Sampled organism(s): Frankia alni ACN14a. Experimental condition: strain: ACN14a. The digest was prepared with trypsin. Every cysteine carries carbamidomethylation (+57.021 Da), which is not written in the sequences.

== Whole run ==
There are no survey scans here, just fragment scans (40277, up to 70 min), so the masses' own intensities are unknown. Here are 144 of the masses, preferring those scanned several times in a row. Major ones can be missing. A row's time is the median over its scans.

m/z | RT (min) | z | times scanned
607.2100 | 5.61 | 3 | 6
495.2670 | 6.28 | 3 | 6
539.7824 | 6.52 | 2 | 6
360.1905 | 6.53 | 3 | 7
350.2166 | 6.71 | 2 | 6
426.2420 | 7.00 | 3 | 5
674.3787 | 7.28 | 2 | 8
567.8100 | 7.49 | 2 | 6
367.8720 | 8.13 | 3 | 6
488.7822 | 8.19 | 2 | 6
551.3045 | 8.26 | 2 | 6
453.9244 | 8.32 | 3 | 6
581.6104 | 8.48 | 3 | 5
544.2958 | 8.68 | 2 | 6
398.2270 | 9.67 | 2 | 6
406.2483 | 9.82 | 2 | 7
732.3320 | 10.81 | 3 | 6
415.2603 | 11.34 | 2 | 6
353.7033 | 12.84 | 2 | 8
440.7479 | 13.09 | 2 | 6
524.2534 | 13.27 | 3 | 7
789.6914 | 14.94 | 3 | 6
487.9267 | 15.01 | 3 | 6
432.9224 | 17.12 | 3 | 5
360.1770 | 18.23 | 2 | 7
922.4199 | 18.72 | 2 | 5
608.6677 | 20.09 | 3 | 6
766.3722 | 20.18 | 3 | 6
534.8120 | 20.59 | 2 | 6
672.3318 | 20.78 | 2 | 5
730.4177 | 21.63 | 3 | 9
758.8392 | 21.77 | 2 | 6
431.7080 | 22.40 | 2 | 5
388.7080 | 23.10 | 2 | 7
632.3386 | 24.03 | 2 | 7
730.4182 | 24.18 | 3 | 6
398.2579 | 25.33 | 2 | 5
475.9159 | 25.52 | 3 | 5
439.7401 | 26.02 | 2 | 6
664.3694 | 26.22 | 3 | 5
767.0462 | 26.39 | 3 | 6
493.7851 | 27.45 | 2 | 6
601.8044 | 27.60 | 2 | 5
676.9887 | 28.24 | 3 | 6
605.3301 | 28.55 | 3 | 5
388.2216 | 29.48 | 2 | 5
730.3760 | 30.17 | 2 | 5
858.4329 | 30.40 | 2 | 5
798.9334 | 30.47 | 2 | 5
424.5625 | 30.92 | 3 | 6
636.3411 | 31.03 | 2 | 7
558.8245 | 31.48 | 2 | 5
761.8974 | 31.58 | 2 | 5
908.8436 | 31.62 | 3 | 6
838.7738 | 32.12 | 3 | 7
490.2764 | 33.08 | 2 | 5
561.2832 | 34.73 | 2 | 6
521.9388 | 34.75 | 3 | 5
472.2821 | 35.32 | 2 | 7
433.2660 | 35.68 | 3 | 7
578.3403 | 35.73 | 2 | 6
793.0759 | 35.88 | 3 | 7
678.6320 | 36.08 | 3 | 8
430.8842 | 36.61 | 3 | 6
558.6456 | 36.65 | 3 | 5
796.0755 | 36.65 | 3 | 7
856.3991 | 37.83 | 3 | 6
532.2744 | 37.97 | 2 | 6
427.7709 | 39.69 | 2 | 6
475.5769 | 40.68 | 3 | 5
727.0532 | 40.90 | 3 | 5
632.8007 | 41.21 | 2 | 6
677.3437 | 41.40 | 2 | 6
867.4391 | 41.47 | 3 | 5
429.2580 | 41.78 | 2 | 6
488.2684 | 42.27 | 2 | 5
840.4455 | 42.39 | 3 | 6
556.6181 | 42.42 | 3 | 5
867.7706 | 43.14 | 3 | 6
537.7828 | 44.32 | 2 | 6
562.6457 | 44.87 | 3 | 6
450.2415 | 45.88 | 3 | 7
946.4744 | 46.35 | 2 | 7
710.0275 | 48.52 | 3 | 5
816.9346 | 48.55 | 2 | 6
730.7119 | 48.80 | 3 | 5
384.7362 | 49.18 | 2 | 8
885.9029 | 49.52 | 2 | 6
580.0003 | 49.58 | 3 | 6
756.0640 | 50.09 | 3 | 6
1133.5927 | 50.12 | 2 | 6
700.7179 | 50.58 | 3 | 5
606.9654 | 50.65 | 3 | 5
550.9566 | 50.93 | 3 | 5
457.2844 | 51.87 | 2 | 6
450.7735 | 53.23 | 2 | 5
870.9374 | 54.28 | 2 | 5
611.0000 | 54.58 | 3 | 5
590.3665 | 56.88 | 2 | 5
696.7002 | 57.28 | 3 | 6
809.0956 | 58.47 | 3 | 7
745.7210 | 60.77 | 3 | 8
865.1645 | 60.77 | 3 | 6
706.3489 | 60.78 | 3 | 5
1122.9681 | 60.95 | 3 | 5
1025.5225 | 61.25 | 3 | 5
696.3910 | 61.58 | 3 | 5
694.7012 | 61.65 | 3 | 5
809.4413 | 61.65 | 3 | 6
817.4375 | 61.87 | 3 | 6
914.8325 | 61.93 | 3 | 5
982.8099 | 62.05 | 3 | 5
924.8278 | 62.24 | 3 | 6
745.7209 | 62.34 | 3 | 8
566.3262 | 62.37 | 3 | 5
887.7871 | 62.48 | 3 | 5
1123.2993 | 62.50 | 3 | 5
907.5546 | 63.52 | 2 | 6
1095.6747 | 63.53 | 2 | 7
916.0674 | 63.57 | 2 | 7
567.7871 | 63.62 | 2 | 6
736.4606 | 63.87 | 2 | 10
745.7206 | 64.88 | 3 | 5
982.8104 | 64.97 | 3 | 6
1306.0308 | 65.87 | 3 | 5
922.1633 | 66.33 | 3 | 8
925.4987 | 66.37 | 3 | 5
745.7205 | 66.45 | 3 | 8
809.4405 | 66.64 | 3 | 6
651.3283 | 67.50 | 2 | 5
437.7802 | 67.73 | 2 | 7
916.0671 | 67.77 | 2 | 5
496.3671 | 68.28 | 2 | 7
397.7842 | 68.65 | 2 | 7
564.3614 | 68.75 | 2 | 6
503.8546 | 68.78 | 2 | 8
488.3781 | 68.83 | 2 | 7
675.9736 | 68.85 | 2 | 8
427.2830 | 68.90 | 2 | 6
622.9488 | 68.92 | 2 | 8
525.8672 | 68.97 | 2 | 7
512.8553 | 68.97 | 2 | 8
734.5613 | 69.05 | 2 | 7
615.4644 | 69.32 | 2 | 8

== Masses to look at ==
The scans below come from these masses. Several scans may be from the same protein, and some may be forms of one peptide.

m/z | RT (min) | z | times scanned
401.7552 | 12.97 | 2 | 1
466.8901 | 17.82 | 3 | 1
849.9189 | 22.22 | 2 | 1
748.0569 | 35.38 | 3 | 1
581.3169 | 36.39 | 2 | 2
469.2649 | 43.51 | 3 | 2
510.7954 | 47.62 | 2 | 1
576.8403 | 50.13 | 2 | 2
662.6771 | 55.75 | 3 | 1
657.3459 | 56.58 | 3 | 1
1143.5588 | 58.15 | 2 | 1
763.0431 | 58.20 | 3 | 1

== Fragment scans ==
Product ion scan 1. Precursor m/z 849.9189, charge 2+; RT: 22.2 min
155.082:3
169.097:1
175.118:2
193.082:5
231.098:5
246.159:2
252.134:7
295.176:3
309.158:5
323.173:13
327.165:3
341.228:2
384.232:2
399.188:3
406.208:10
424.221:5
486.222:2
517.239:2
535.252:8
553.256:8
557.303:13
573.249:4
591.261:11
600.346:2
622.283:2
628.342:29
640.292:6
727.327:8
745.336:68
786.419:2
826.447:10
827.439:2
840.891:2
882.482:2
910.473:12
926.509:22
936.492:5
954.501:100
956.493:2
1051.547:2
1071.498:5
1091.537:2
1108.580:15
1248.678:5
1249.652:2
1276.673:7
Match: ALRSEAPTQPGPATESS - 0.99
Ions assigned: y2 (193.082); y6 (591.261); y8 (745.336); y11 (1071.498); b3 (341.228); b5 (557.303); b6 (628.342); b8 (826.447); b9 (954.501); b10 (1051.547); b11 (1108.580); b13 (1276.673); y6-H2O (573.249); y8-H2O (727.327); b9-H2O (936.492); b11-NH3 (1091.537); a6 (600.346); a9 (926.509); a13 (1248.678); PG internal (155.082); AP internal (169.097); TE internal (231.098); PGP internal (252.134); PTQ-H2O internal (309.158); PGPA internal (323.173); PTQ internal (327.165); EAPT internal (399.188); PTQP internal (424.221); PATES internal (486.222)

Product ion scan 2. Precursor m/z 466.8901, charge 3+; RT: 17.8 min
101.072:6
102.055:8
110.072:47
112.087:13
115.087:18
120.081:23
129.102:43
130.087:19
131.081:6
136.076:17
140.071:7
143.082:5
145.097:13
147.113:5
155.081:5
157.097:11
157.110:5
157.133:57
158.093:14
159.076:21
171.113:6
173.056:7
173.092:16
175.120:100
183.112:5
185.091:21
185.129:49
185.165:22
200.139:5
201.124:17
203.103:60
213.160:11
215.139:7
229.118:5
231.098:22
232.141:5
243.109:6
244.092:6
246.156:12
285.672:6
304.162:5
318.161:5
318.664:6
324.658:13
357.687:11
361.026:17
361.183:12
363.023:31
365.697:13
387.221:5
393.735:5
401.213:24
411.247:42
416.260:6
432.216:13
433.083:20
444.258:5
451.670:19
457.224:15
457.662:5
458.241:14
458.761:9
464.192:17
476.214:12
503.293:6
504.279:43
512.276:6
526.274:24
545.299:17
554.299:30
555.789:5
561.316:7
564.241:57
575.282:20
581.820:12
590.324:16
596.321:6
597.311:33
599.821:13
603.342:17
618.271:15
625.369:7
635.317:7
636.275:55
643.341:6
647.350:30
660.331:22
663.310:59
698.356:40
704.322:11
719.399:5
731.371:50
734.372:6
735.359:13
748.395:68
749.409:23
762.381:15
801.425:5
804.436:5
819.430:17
Match: YRDEVVATCER picked at isotope +1 - 0.99
Ions assigned: y1 (175.120); y2 (304.162); y3 (464.192); y5 (636.275); b4 (564.241); b5 (663.310); b6 (762.381); y1-H2O (157.110); y1-NH3 (158.093); y5-H2O (618.271); a5 (635.317); imm. E (102.055); imm. R-NH3 (112.087); imm. Y (136.076)

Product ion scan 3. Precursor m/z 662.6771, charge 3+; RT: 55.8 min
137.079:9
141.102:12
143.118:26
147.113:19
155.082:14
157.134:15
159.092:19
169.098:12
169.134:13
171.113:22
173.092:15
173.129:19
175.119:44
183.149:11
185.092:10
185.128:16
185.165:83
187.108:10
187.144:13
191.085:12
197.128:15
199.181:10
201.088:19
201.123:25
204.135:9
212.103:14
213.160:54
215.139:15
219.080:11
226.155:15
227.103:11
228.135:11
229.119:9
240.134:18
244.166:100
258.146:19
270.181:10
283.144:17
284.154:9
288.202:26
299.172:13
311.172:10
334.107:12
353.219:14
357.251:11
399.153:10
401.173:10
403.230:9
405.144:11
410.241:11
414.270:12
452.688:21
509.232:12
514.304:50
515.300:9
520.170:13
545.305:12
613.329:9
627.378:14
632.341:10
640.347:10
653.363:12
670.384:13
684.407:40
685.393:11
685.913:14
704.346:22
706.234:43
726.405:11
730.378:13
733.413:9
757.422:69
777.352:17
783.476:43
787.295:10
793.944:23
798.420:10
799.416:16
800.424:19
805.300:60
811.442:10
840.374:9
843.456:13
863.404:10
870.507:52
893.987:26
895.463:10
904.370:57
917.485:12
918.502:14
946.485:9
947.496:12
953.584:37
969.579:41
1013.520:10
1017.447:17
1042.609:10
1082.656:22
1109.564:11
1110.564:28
Match: M[Oxidation]ADADADVVIVLSQQGLPK - 0.99
Ions assigned: y1 (147.113); y2 (244.166); y3 (357.251); y4 (414.270); y6 (670.384); y7 (757.422); y8 (870.507); y9 (969.579); y10 (1082.656); b2 (219.080); b3 (334.107); b4 (405.144); b5 (520.170); b7 (706.234); b8 (805.300); b9 (904.370); b10 (1017.447); y2-H2O (226.155); y6-NH3 (653.363); b2-CH4SO (155.082); b8-H2O (787.295); b9-CH4SO (840.374); a2 (191.085); QGL internal (299.172)
Looks chimeric with: GLSIGIVGLPNVGK, charge 2, m/z 662.40; its peaks: b2 (171.113); y2 (204.135); b3 (258.146); y6 (627.378); y7 (684.407); y8 (783.476)

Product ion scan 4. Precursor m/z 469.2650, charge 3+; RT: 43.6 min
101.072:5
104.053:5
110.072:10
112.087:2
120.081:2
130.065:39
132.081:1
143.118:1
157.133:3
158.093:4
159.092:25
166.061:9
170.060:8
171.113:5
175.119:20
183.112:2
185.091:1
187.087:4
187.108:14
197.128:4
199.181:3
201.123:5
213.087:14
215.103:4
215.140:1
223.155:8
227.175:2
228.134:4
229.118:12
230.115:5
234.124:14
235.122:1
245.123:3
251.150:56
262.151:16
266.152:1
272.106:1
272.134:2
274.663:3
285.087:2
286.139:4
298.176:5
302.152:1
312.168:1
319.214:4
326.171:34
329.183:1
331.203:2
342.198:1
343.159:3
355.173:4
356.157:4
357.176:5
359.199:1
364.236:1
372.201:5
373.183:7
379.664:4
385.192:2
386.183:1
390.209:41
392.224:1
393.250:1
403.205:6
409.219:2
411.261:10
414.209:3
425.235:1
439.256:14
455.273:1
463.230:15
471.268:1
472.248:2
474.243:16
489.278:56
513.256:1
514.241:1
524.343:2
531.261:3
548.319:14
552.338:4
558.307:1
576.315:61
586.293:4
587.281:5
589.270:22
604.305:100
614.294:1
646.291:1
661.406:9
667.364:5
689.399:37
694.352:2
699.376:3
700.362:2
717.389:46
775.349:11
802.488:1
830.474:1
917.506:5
Match: LHPDLILDVQSR - 0.99
Ions assigned: y1 (175.119); y2 (262.151); y3 (390.209); y4 (489.278); y5 (604.305); y6 (717.389); y6 2+ (359.199); y7 (830.474); b2 (251.150); b4 (463.230); b5 (576.315); b6 (689.399); b7 (802.488); b8 (917.506); y1-NH3 (158.093); y2-NH3 (245.123); y3-H2O (372.201); y3-NH3 (373.183); y4-H2O (471.268); y4-NH3 (472.248); y5-H2O (586.293); y5-NH3 (587.281); y6-H2O (699.376); y6-NH3 (700.362); b5-H2O (558.307); a2 (223.155); a5 (548.319); a6 (661.406); PD-CO internal (185.091); DV-CO internal (187.108); LI-CO internal (199.181); DL-CO internal (201.123); PD internal (213.087); DV internal (215.103); LI internal (227.175); VQ internal (228.134); DL internal (229.118); PDL internal (326.171); DVQ internal (343.159); PDLI internal (439.256); PDLIL internal (552.338); PDLILD internal (667.364); imm. Q (101.072); imm. H (110.072); imm. R-NH3 (112.087)

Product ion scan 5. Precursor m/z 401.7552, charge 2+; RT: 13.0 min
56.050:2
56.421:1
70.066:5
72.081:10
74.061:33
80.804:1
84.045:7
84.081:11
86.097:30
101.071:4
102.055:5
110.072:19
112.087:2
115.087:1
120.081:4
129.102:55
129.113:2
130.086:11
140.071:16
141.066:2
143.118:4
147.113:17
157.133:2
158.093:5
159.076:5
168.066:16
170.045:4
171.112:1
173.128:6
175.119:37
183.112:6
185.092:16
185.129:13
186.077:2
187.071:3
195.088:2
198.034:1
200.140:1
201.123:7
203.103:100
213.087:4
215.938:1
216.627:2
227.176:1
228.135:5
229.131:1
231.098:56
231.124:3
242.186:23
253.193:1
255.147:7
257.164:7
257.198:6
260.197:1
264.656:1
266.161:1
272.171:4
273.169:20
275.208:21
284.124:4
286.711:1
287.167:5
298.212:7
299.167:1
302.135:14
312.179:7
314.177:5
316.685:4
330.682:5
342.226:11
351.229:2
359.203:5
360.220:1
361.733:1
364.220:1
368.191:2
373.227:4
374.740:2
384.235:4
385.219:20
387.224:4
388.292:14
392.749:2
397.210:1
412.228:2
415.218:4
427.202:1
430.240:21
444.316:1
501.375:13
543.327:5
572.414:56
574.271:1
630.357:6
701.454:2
Match: TEALLKK - 0.99
Ions assigned: y1 (147.113); y2 (275.208); y3 (388.292); y4 (501.375); y5 (572.414); y5 2+ (286.711); y6 (701.454); y6 2+ (351.229); b2 (231.098); b3 (302.135); b4 (415.218); y1-H2O (129.102); y1-NH3 (130.086); y2-H2O (257.198); y6-H2O 2+ (342.226); b2-H2O (213.087); b3-H2O (284.124); b4-H2O (397.210); a1 (74.061); a2 (203.103); a4 (387.224); precursor-H2O 2+ (392.749); AL-CO internal (157.133); AL internal (185.129); LL internal (227.176); LK internal (242.186); ALL internal (298.212); imm. E-H2O (84.045); imm. K-NH3 (84.081); imm. L/I (86.097); imm. E (102.055)
Looks chimeric with: HKHGLSLASPR, charge 3, m/z 401.56; its peaks: y1 (175.119); b2 (266.161); y2 (272.171); y3 (359.203); y4 (430.240); y5 (543.327); y6 (630.357)

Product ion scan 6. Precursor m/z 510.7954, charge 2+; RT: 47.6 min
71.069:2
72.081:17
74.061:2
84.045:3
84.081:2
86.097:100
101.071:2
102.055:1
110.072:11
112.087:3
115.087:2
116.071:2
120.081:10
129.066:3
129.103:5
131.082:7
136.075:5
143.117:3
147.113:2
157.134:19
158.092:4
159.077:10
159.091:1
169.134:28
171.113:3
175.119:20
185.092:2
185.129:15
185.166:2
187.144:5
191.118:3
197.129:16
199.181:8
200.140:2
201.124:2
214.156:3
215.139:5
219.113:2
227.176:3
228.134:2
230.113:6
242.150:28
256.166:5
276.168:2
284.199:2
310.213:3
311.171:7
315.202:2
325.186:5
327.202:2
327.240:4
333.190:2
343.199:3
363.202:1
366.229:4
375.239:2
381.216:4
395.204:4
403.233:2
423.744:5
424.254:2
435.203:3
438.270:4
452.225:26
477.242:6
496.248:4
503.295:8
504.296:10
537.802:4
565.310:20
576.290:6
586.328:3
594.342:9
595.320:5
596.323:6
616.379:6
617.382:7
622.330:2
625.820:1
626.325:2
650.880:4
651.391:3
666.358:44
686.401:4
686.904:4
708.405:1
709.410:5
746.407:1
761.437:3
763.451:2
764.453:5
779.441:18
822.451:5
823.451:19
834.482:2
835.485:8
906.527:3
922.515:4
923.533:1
Match: AGLLTLGGYR - 0.99
Ions assigned: y1 (175.119); y3 (395.204); y4 (452.225); y5 (565.310); y6 (666.358); y7 (779.441); b2 (129.066); b3 (242.150); y1-NH3 (158.092); y4-NH3 (435.203); y7-H2O (761.437); y7-H2O 2+ (381.216); b5-H2O (438.270); a2 (101.071); a3 (214.156); GL-CO internal (143.117); GL internal (171.113); LT-CO internal (187.144); LT-H2O internal (197.129); LL-CO internal (199.181); LT internal (215.139); LL internal (227.176); LGG internal (228.134); GLL internal (284.199); imm. T (74.061); imm. L/I (86.097); imm. R-NH3 (112.087); imm. Y (136.075)
Looks chimeric with: LAAFLGAVTR, charge 2, m/z 509.81; its peaks: b2 (185.129); b3 (256.166); y2 (276.168); b4 (403.233); y5 (503.295); y6 (616.379); y7 (763.451); y8 (834.482)

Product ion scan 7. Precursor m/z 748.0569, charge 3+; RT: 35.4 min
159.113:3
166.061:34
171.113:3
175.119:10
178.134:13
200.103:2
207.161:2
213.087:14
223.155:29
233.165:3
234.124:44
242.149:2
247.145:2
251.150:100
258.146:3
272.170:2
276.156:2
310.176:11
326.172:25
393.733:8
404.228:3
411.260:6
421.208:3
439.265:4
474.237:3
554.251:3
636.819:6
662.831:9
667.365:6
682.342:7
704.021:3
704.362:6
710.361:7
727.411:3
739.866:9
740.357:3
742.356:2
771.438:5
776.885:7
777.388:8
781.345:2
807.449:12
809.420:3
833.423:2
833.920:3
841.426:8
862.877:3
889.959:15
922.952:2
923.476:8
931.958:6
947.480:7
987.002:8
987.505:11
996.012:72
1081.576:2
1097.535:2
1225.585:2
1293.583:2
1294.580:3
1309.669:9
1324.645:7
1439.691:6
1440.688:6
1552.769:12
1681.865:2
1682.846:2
Match: LHPDLILDVQSRGDKDEYK picked at isotope +1 - 0.99
Ions assigned: y2 (310.176); y4 (554.251); y5 (682.342); y9 (1097.535); y10 (1225.585); y11 (1324.645); y11 2+ (662.831); y12 (1439.691); y13 (1552.769); y13 2+ (776.885); y14 2+ (833.423); y15 2+ (889.959); y16 2+ (947.480); y17 2+ (996.012); b2 (251.150); y3-H2O (421.208); y17-H2O 2+ (987.002); y17-NH3 2+ (987.505); a2 (223.155); PD internal (213.087); PDL internal (326.172); PDLILD internal (667.365); y13 2+ M+1 (777.388); y14 2+ M+1 (833.920); y12 M+1 (1440.688)

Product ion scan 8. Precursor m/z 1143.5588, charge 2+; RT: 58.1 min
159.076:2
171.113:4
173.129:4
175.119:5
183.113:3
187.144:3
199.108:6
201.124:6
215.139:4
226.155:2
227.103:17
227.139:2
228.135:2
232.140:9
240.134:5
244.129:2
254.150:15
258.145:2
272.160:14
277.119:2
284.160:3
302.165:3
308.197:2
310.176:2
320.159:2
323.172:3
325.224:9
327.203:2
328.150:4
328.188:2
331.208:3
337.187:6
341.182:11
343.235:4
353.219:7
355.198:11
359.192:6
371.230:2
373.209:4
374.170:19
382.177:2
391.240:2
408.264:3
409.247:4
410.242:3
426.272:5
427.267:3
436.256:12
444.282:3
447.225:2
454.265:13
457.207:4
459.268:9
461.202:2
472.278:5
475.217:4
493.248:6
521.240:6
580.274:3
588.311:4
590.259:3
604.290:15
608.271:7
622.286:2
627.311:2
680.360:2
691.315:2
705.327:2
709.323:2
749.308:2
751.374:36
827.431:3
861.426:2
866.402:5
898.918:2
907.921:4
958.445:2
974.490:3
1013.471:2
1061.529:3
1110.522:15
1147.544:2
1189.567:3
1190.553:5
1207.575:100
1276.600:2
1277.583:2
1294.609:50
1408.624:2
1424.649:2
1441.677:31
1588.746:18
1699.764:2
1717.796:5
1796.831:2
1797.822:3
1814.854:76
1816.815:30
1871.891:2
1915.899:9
Match: LGTVTPEFFSPPFDYEQVGR - 0.99
Ions assigned: y1 (175.119); y2 (232.140); y3 (331.208); y4 (459.268); y5 (588.311); y6 (751.374); y7 (866.402); y8 (1013.471); y9 (1110.522); y10 (1207.575); y10 2+ (604.290); y11 (1294.609); y12 (1441.677); y13 (1588.746); y14 (1717.796); y15 (1814.854); y15 2+ (907.921); y16 (1915.899); y16 2+ (958.445); b2 (171.113); b3 (272.160); b4 (371.230); b5 (472.278); y10-H2O (1189.567); y10-NH3 (1190.553); y11-H2O (1276.600); y11-NH3 (1277.583); y12-NH3 (1424.649); y14-H2O (1699.764); y15-H2O (1796.831); y15-NH3 (1797.822); y15-H2O 2+ (898.918); b3-H2O (254.150); b4-H2O (353.219); b5-H2O (454.265); b7-H2O (680.360); b8-H2O (827.431); b10-H2O (1061.529); a4 (343.235); a5 (444.282); GT internal (159.076); TV-CO internal (173.129); TV-H2O internal (183.113); TP internal (199.108); TV internal (201.124); PE internal (227.103); QV internal (228.135); GTV-H2O internal (240.134); GTV internal (258.145); EF internal (277.119); TPE internal (328.150); GTVT internal (359.192); PEF internal (374.170); FFS internal (382.177); PPFD internal (457.207); TPEF internal (475.217); PEFF internal (521.240); PEFFS internal (608.271); PEFFSP internal (705.327)

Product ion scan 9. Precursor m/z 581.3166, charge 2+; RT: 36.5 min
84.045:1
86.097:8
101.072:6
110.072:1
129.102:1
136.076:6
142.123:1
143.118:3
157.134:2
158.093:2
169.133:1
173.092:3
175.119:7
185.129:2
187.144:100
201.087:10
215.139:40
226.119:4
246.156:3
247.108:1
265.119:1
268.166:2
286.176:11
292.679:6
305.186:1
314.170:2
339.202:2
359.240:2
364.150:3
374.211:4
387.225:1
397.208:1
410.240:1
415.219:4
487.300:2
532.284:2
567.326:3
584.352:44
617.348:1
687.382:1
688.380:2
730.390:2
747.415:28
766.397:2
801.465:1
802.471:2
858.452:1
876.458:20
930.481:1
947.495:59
Match: TLAEYPQIAR - 0.99
Ions assigned: y1 (175.119); y2 (246.156); y3 (359.240); y4 (487.300); y5 (584.352); y5 2+ (292.679); y6 (747.415); y6 2+ (374.211); y7 (876.458); y8 (947.495); b2 (215.139); b3 (286.176); b4 (415.219); y1-NH3 (158.093); y5-NH3 (567.326); y6-NH3 (730.390); y7-H2O (858.452); b3-H2O (268.166); b4-H2O (397.208); a2 (187.144); a4 (387.225); LA-CO internal (157.134); AE-CO internal (173.092); LA internal (185.129); AE internal (201.087); PQ internal (226.119); LAE internal (314.170); PQI internal (339.202); AEY internal (364.150); PQIA internal (410.240); imm. E-H2O (84.045); imm. L/I (86.097); imm. Q (101.072); imm. Y (136.076)

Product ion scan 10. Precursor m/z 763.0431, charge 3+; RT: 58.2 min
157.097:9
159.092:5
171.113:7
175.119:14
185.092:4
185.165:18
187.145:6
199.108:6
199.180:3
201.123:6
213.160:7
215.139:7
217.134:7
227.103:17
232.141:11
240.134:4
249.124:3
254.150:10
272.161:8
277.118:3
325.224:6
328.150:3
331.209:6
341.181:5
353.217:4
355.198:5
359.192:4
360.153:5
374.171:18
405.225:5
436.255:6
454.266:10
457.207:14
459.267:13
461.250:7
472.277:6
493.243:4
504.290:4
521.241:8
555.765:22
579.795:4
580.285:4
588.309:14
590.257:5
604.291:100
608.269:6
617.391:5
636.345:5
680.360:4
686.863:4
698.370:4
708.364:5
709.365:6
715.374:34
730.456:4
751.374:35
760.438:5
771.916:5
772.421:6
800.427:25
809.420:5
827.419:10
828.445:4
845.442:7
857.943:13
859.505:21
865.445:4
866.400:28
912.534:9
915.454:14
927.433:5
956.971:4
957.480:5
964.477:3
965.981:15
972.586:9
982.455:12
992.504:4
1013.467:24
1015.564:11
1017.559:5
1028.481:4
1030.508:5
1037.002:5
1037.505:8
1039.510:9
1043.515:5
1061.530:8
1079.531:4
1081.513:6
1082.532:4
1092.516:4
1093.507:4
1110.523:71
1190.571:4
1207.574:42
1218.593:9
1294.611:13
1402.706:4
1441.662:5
Match: LGTVTPEFFSPPFDYEQVGR picked at isotope +1 - 0.99
Ions assigned: y1 (175.119); y2 (232.141); y3 (331.209); y4 (459.267); y5 (588.309); y6 (751.374); y7 (866.400); y8 (1013.467); y9 (1110.523); y9 2+ (555.765); y10 (1207.574); y10 2+ (604.291); y11 (1294.611); b2 (171.113); b3 (272.161); b5 (472.277); b7 (698.370); b8 (845.442); b9 (992.504); y9-H2O (1092.516); b3-H2O (254.150); b4-H2O (353.217); b5-H2O (454.266); b7-H2O (680.360); b10-H2O (1061.530); b13-H2O (1402.706); VG internal (157.097); SP internal (185.092); TP internal (199.108); TV internal (201.123); PE internal (227.103); EF-CO internal (249.124); EF internal (277.118); TPE internal (328.150); GTVT internal (359.192); PFD internal (360.153); PEF internal (374.171); PPFD internal (457.207); PEFF internal (521.241); PEFFS internal (608.269)

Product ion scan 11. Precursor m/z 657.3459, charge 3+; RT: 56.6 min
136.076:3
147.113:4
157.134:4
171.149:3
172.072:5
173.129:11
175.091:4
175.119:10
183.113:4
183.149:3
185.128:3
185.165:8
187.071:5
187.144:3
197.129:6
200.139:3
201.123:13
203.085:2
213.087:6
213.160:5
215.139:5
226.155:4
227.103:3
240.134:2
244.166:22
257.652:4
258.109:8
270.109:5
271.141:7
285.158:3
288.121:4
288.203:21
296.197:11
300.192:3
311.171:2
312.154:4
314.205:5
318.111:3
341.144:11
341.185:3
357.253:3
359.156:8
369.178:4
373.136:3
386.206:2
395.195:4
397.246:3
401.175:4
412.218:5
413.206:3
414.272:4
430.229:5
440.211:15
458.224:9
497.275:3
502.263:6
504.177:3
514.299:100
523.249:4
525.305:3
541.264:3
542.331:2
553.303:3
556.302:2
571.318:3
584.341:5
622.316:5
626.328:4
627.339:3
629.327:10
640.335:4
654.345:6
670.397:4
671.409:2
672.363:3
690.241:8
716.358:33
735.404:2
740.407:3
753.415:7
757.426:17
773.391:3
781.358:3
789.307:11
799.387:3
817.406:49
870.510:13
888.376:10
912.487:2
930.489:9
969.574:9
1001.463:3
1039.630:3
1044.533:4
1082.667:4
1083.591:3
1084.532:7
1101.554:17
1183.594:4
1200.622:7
Compared with scan 3, the neutral mass is about 15.99 Da lighter. The peaks in common include that scan's y2, y3, y4, y6, y7, y8, y9 and y10. Shifted by that mass: scan 3's b2 to 203.085, b3 to 318.111, b5 to 504.177, b7 to 690.241, b8 to 789.307.
Match: MADADADVVIVLSQQGLPK - 0.99
Ions assigned: y1 (147.113); y2 (244.166); y3 (357.253); y4 (414.272); y5 (542.331); y6 (670.397); y7 (757.426); y8 (870.510); y9 (969.574); y10 (1082.667); b2 (203.085); b3 (318.111); b5 (504.177); b7 (690.241); b8 (789.307); b9 (888.376); b10 (1001.463); y2-H2O (226.155); y4-NH3 (397.246); y5-NH3 (525.305); a2 (175.091)
Looks chimeric with: AGETVITVVGNLTSDPELR, charge 3, m/z 657.68; its peaks: y1 (175.119); b3 (258.109); y2 (288.203); b4 (359.156); b5 (458.224); y4 (514.299); y5 (629.327); y6 (716.358); y7 (817.406); y8 (930.489); y9 (1044.533); y10 (1101.554); y11 (1200.622)

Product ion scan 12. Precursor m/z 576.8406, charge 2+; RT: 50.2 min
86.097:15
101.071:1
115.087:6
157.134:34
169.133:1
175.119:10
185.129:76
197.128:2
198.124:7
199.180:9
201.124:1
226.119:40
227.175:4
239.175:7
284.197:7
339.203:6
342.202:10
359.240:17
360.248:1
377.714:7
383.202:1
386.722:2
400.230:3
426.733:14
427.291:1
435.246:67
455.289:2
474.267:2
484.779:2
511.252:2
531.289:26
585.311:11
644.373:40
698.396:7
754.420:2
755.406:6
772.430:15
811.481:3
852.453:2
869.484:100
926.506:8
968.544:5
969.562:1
Match: ALVPQIGDALR - 0.99
Ions assigned: y1 (175.119); y3 (359.240); y4 (474.267); y5 (531.289); y6 (644.373); y7 (772.430); y7 2+ (386.722); y8 (869.484); y8 2+ (435.246); y9 (968.544); y9 2+ (484.779); b2 (185.129); b3 (284.197); y7-H2O (754.420); y7-NH3 (755.406); y7-H2O 2+ (377.714); y8-NH3 (852.453); y8-NH3 2+ (426.733); a2 (157.134); VP-CO internal (169.133); VP internal (197.128); PQ-CO internal (198.124); PQ internal (226.119); PQI internal (339.203); PQIGD internal (511.252); imm. L/I (86.097); imm. Q (101.071)

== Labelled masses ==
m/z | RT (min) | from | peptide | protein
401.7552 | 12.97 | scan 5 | TEALLKK | ABC-type Fe3+-siderophores transport system (Q0RI61)
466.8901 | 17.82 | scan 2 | YRDEVVATCER picked at isotope +1 | crtD
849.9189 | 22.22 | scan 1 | ALRSEAPTQPGPATESS | crtD
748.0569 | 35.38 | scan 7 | LHPDLILDVQSRGDKDEYK picked at isotope +1 | ABC-type Fe3+-siderophores transport system (Q0RI61)
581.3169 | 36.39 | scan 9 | TLAEYPQIAR | ABC-type Fe3+-siderophores transport system (Q0RI61)
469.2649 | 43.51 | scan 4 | LHPDLILDVQSR | ABC-type Fe3+-siderophores transport system (Q0RI61)
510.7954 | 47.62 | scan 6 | AGLLTLGGYR | crtD
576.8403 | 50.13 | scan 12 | ALVPQIGDALR | ABC-type Fe3+-siderophores transport system (Q0RI61)
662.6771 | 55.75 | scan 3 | M[Oxidation]ADADADVVIVLSQQGLPK | ABC-type Fe3+-siderophores transport system (Q0RI61)
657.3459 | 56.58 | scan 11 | MADADADVVIVLSQQGLPK | ABC-type Fe3+-siderophores transport system (Q0RI61)
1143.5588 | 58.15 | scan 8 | LGTVTPEFFSPPFDYEQVGR | ABC-type Fe3+-siderophores transport system (Q0RI61)
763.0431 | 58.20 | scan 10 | LGTVTPEFFSPPFDYEQVGR picked at isotope +1 | ABC-type Fe3+-siderophores transport system (Q0RI61)

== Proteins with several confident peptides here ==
- Scans 1, 2 and 6: 3 peptides of Phytoene dehydrogenase (Phytoene desaturase) (crtD, Q0RNS7). These scans cover residues 47-56, 397-407 and 501-517 of its 517 residues.
- Scans 3, 4, 5, 7, 8, 9, 10, 11 and 12: 7 peptides of ABC-type Fe3+-siderophores transport system (FRAAL4168, Q0RI61). These scans cover residues 50-88, 134-140, 204-222, 225-234 and 268-278 of its 278 residues.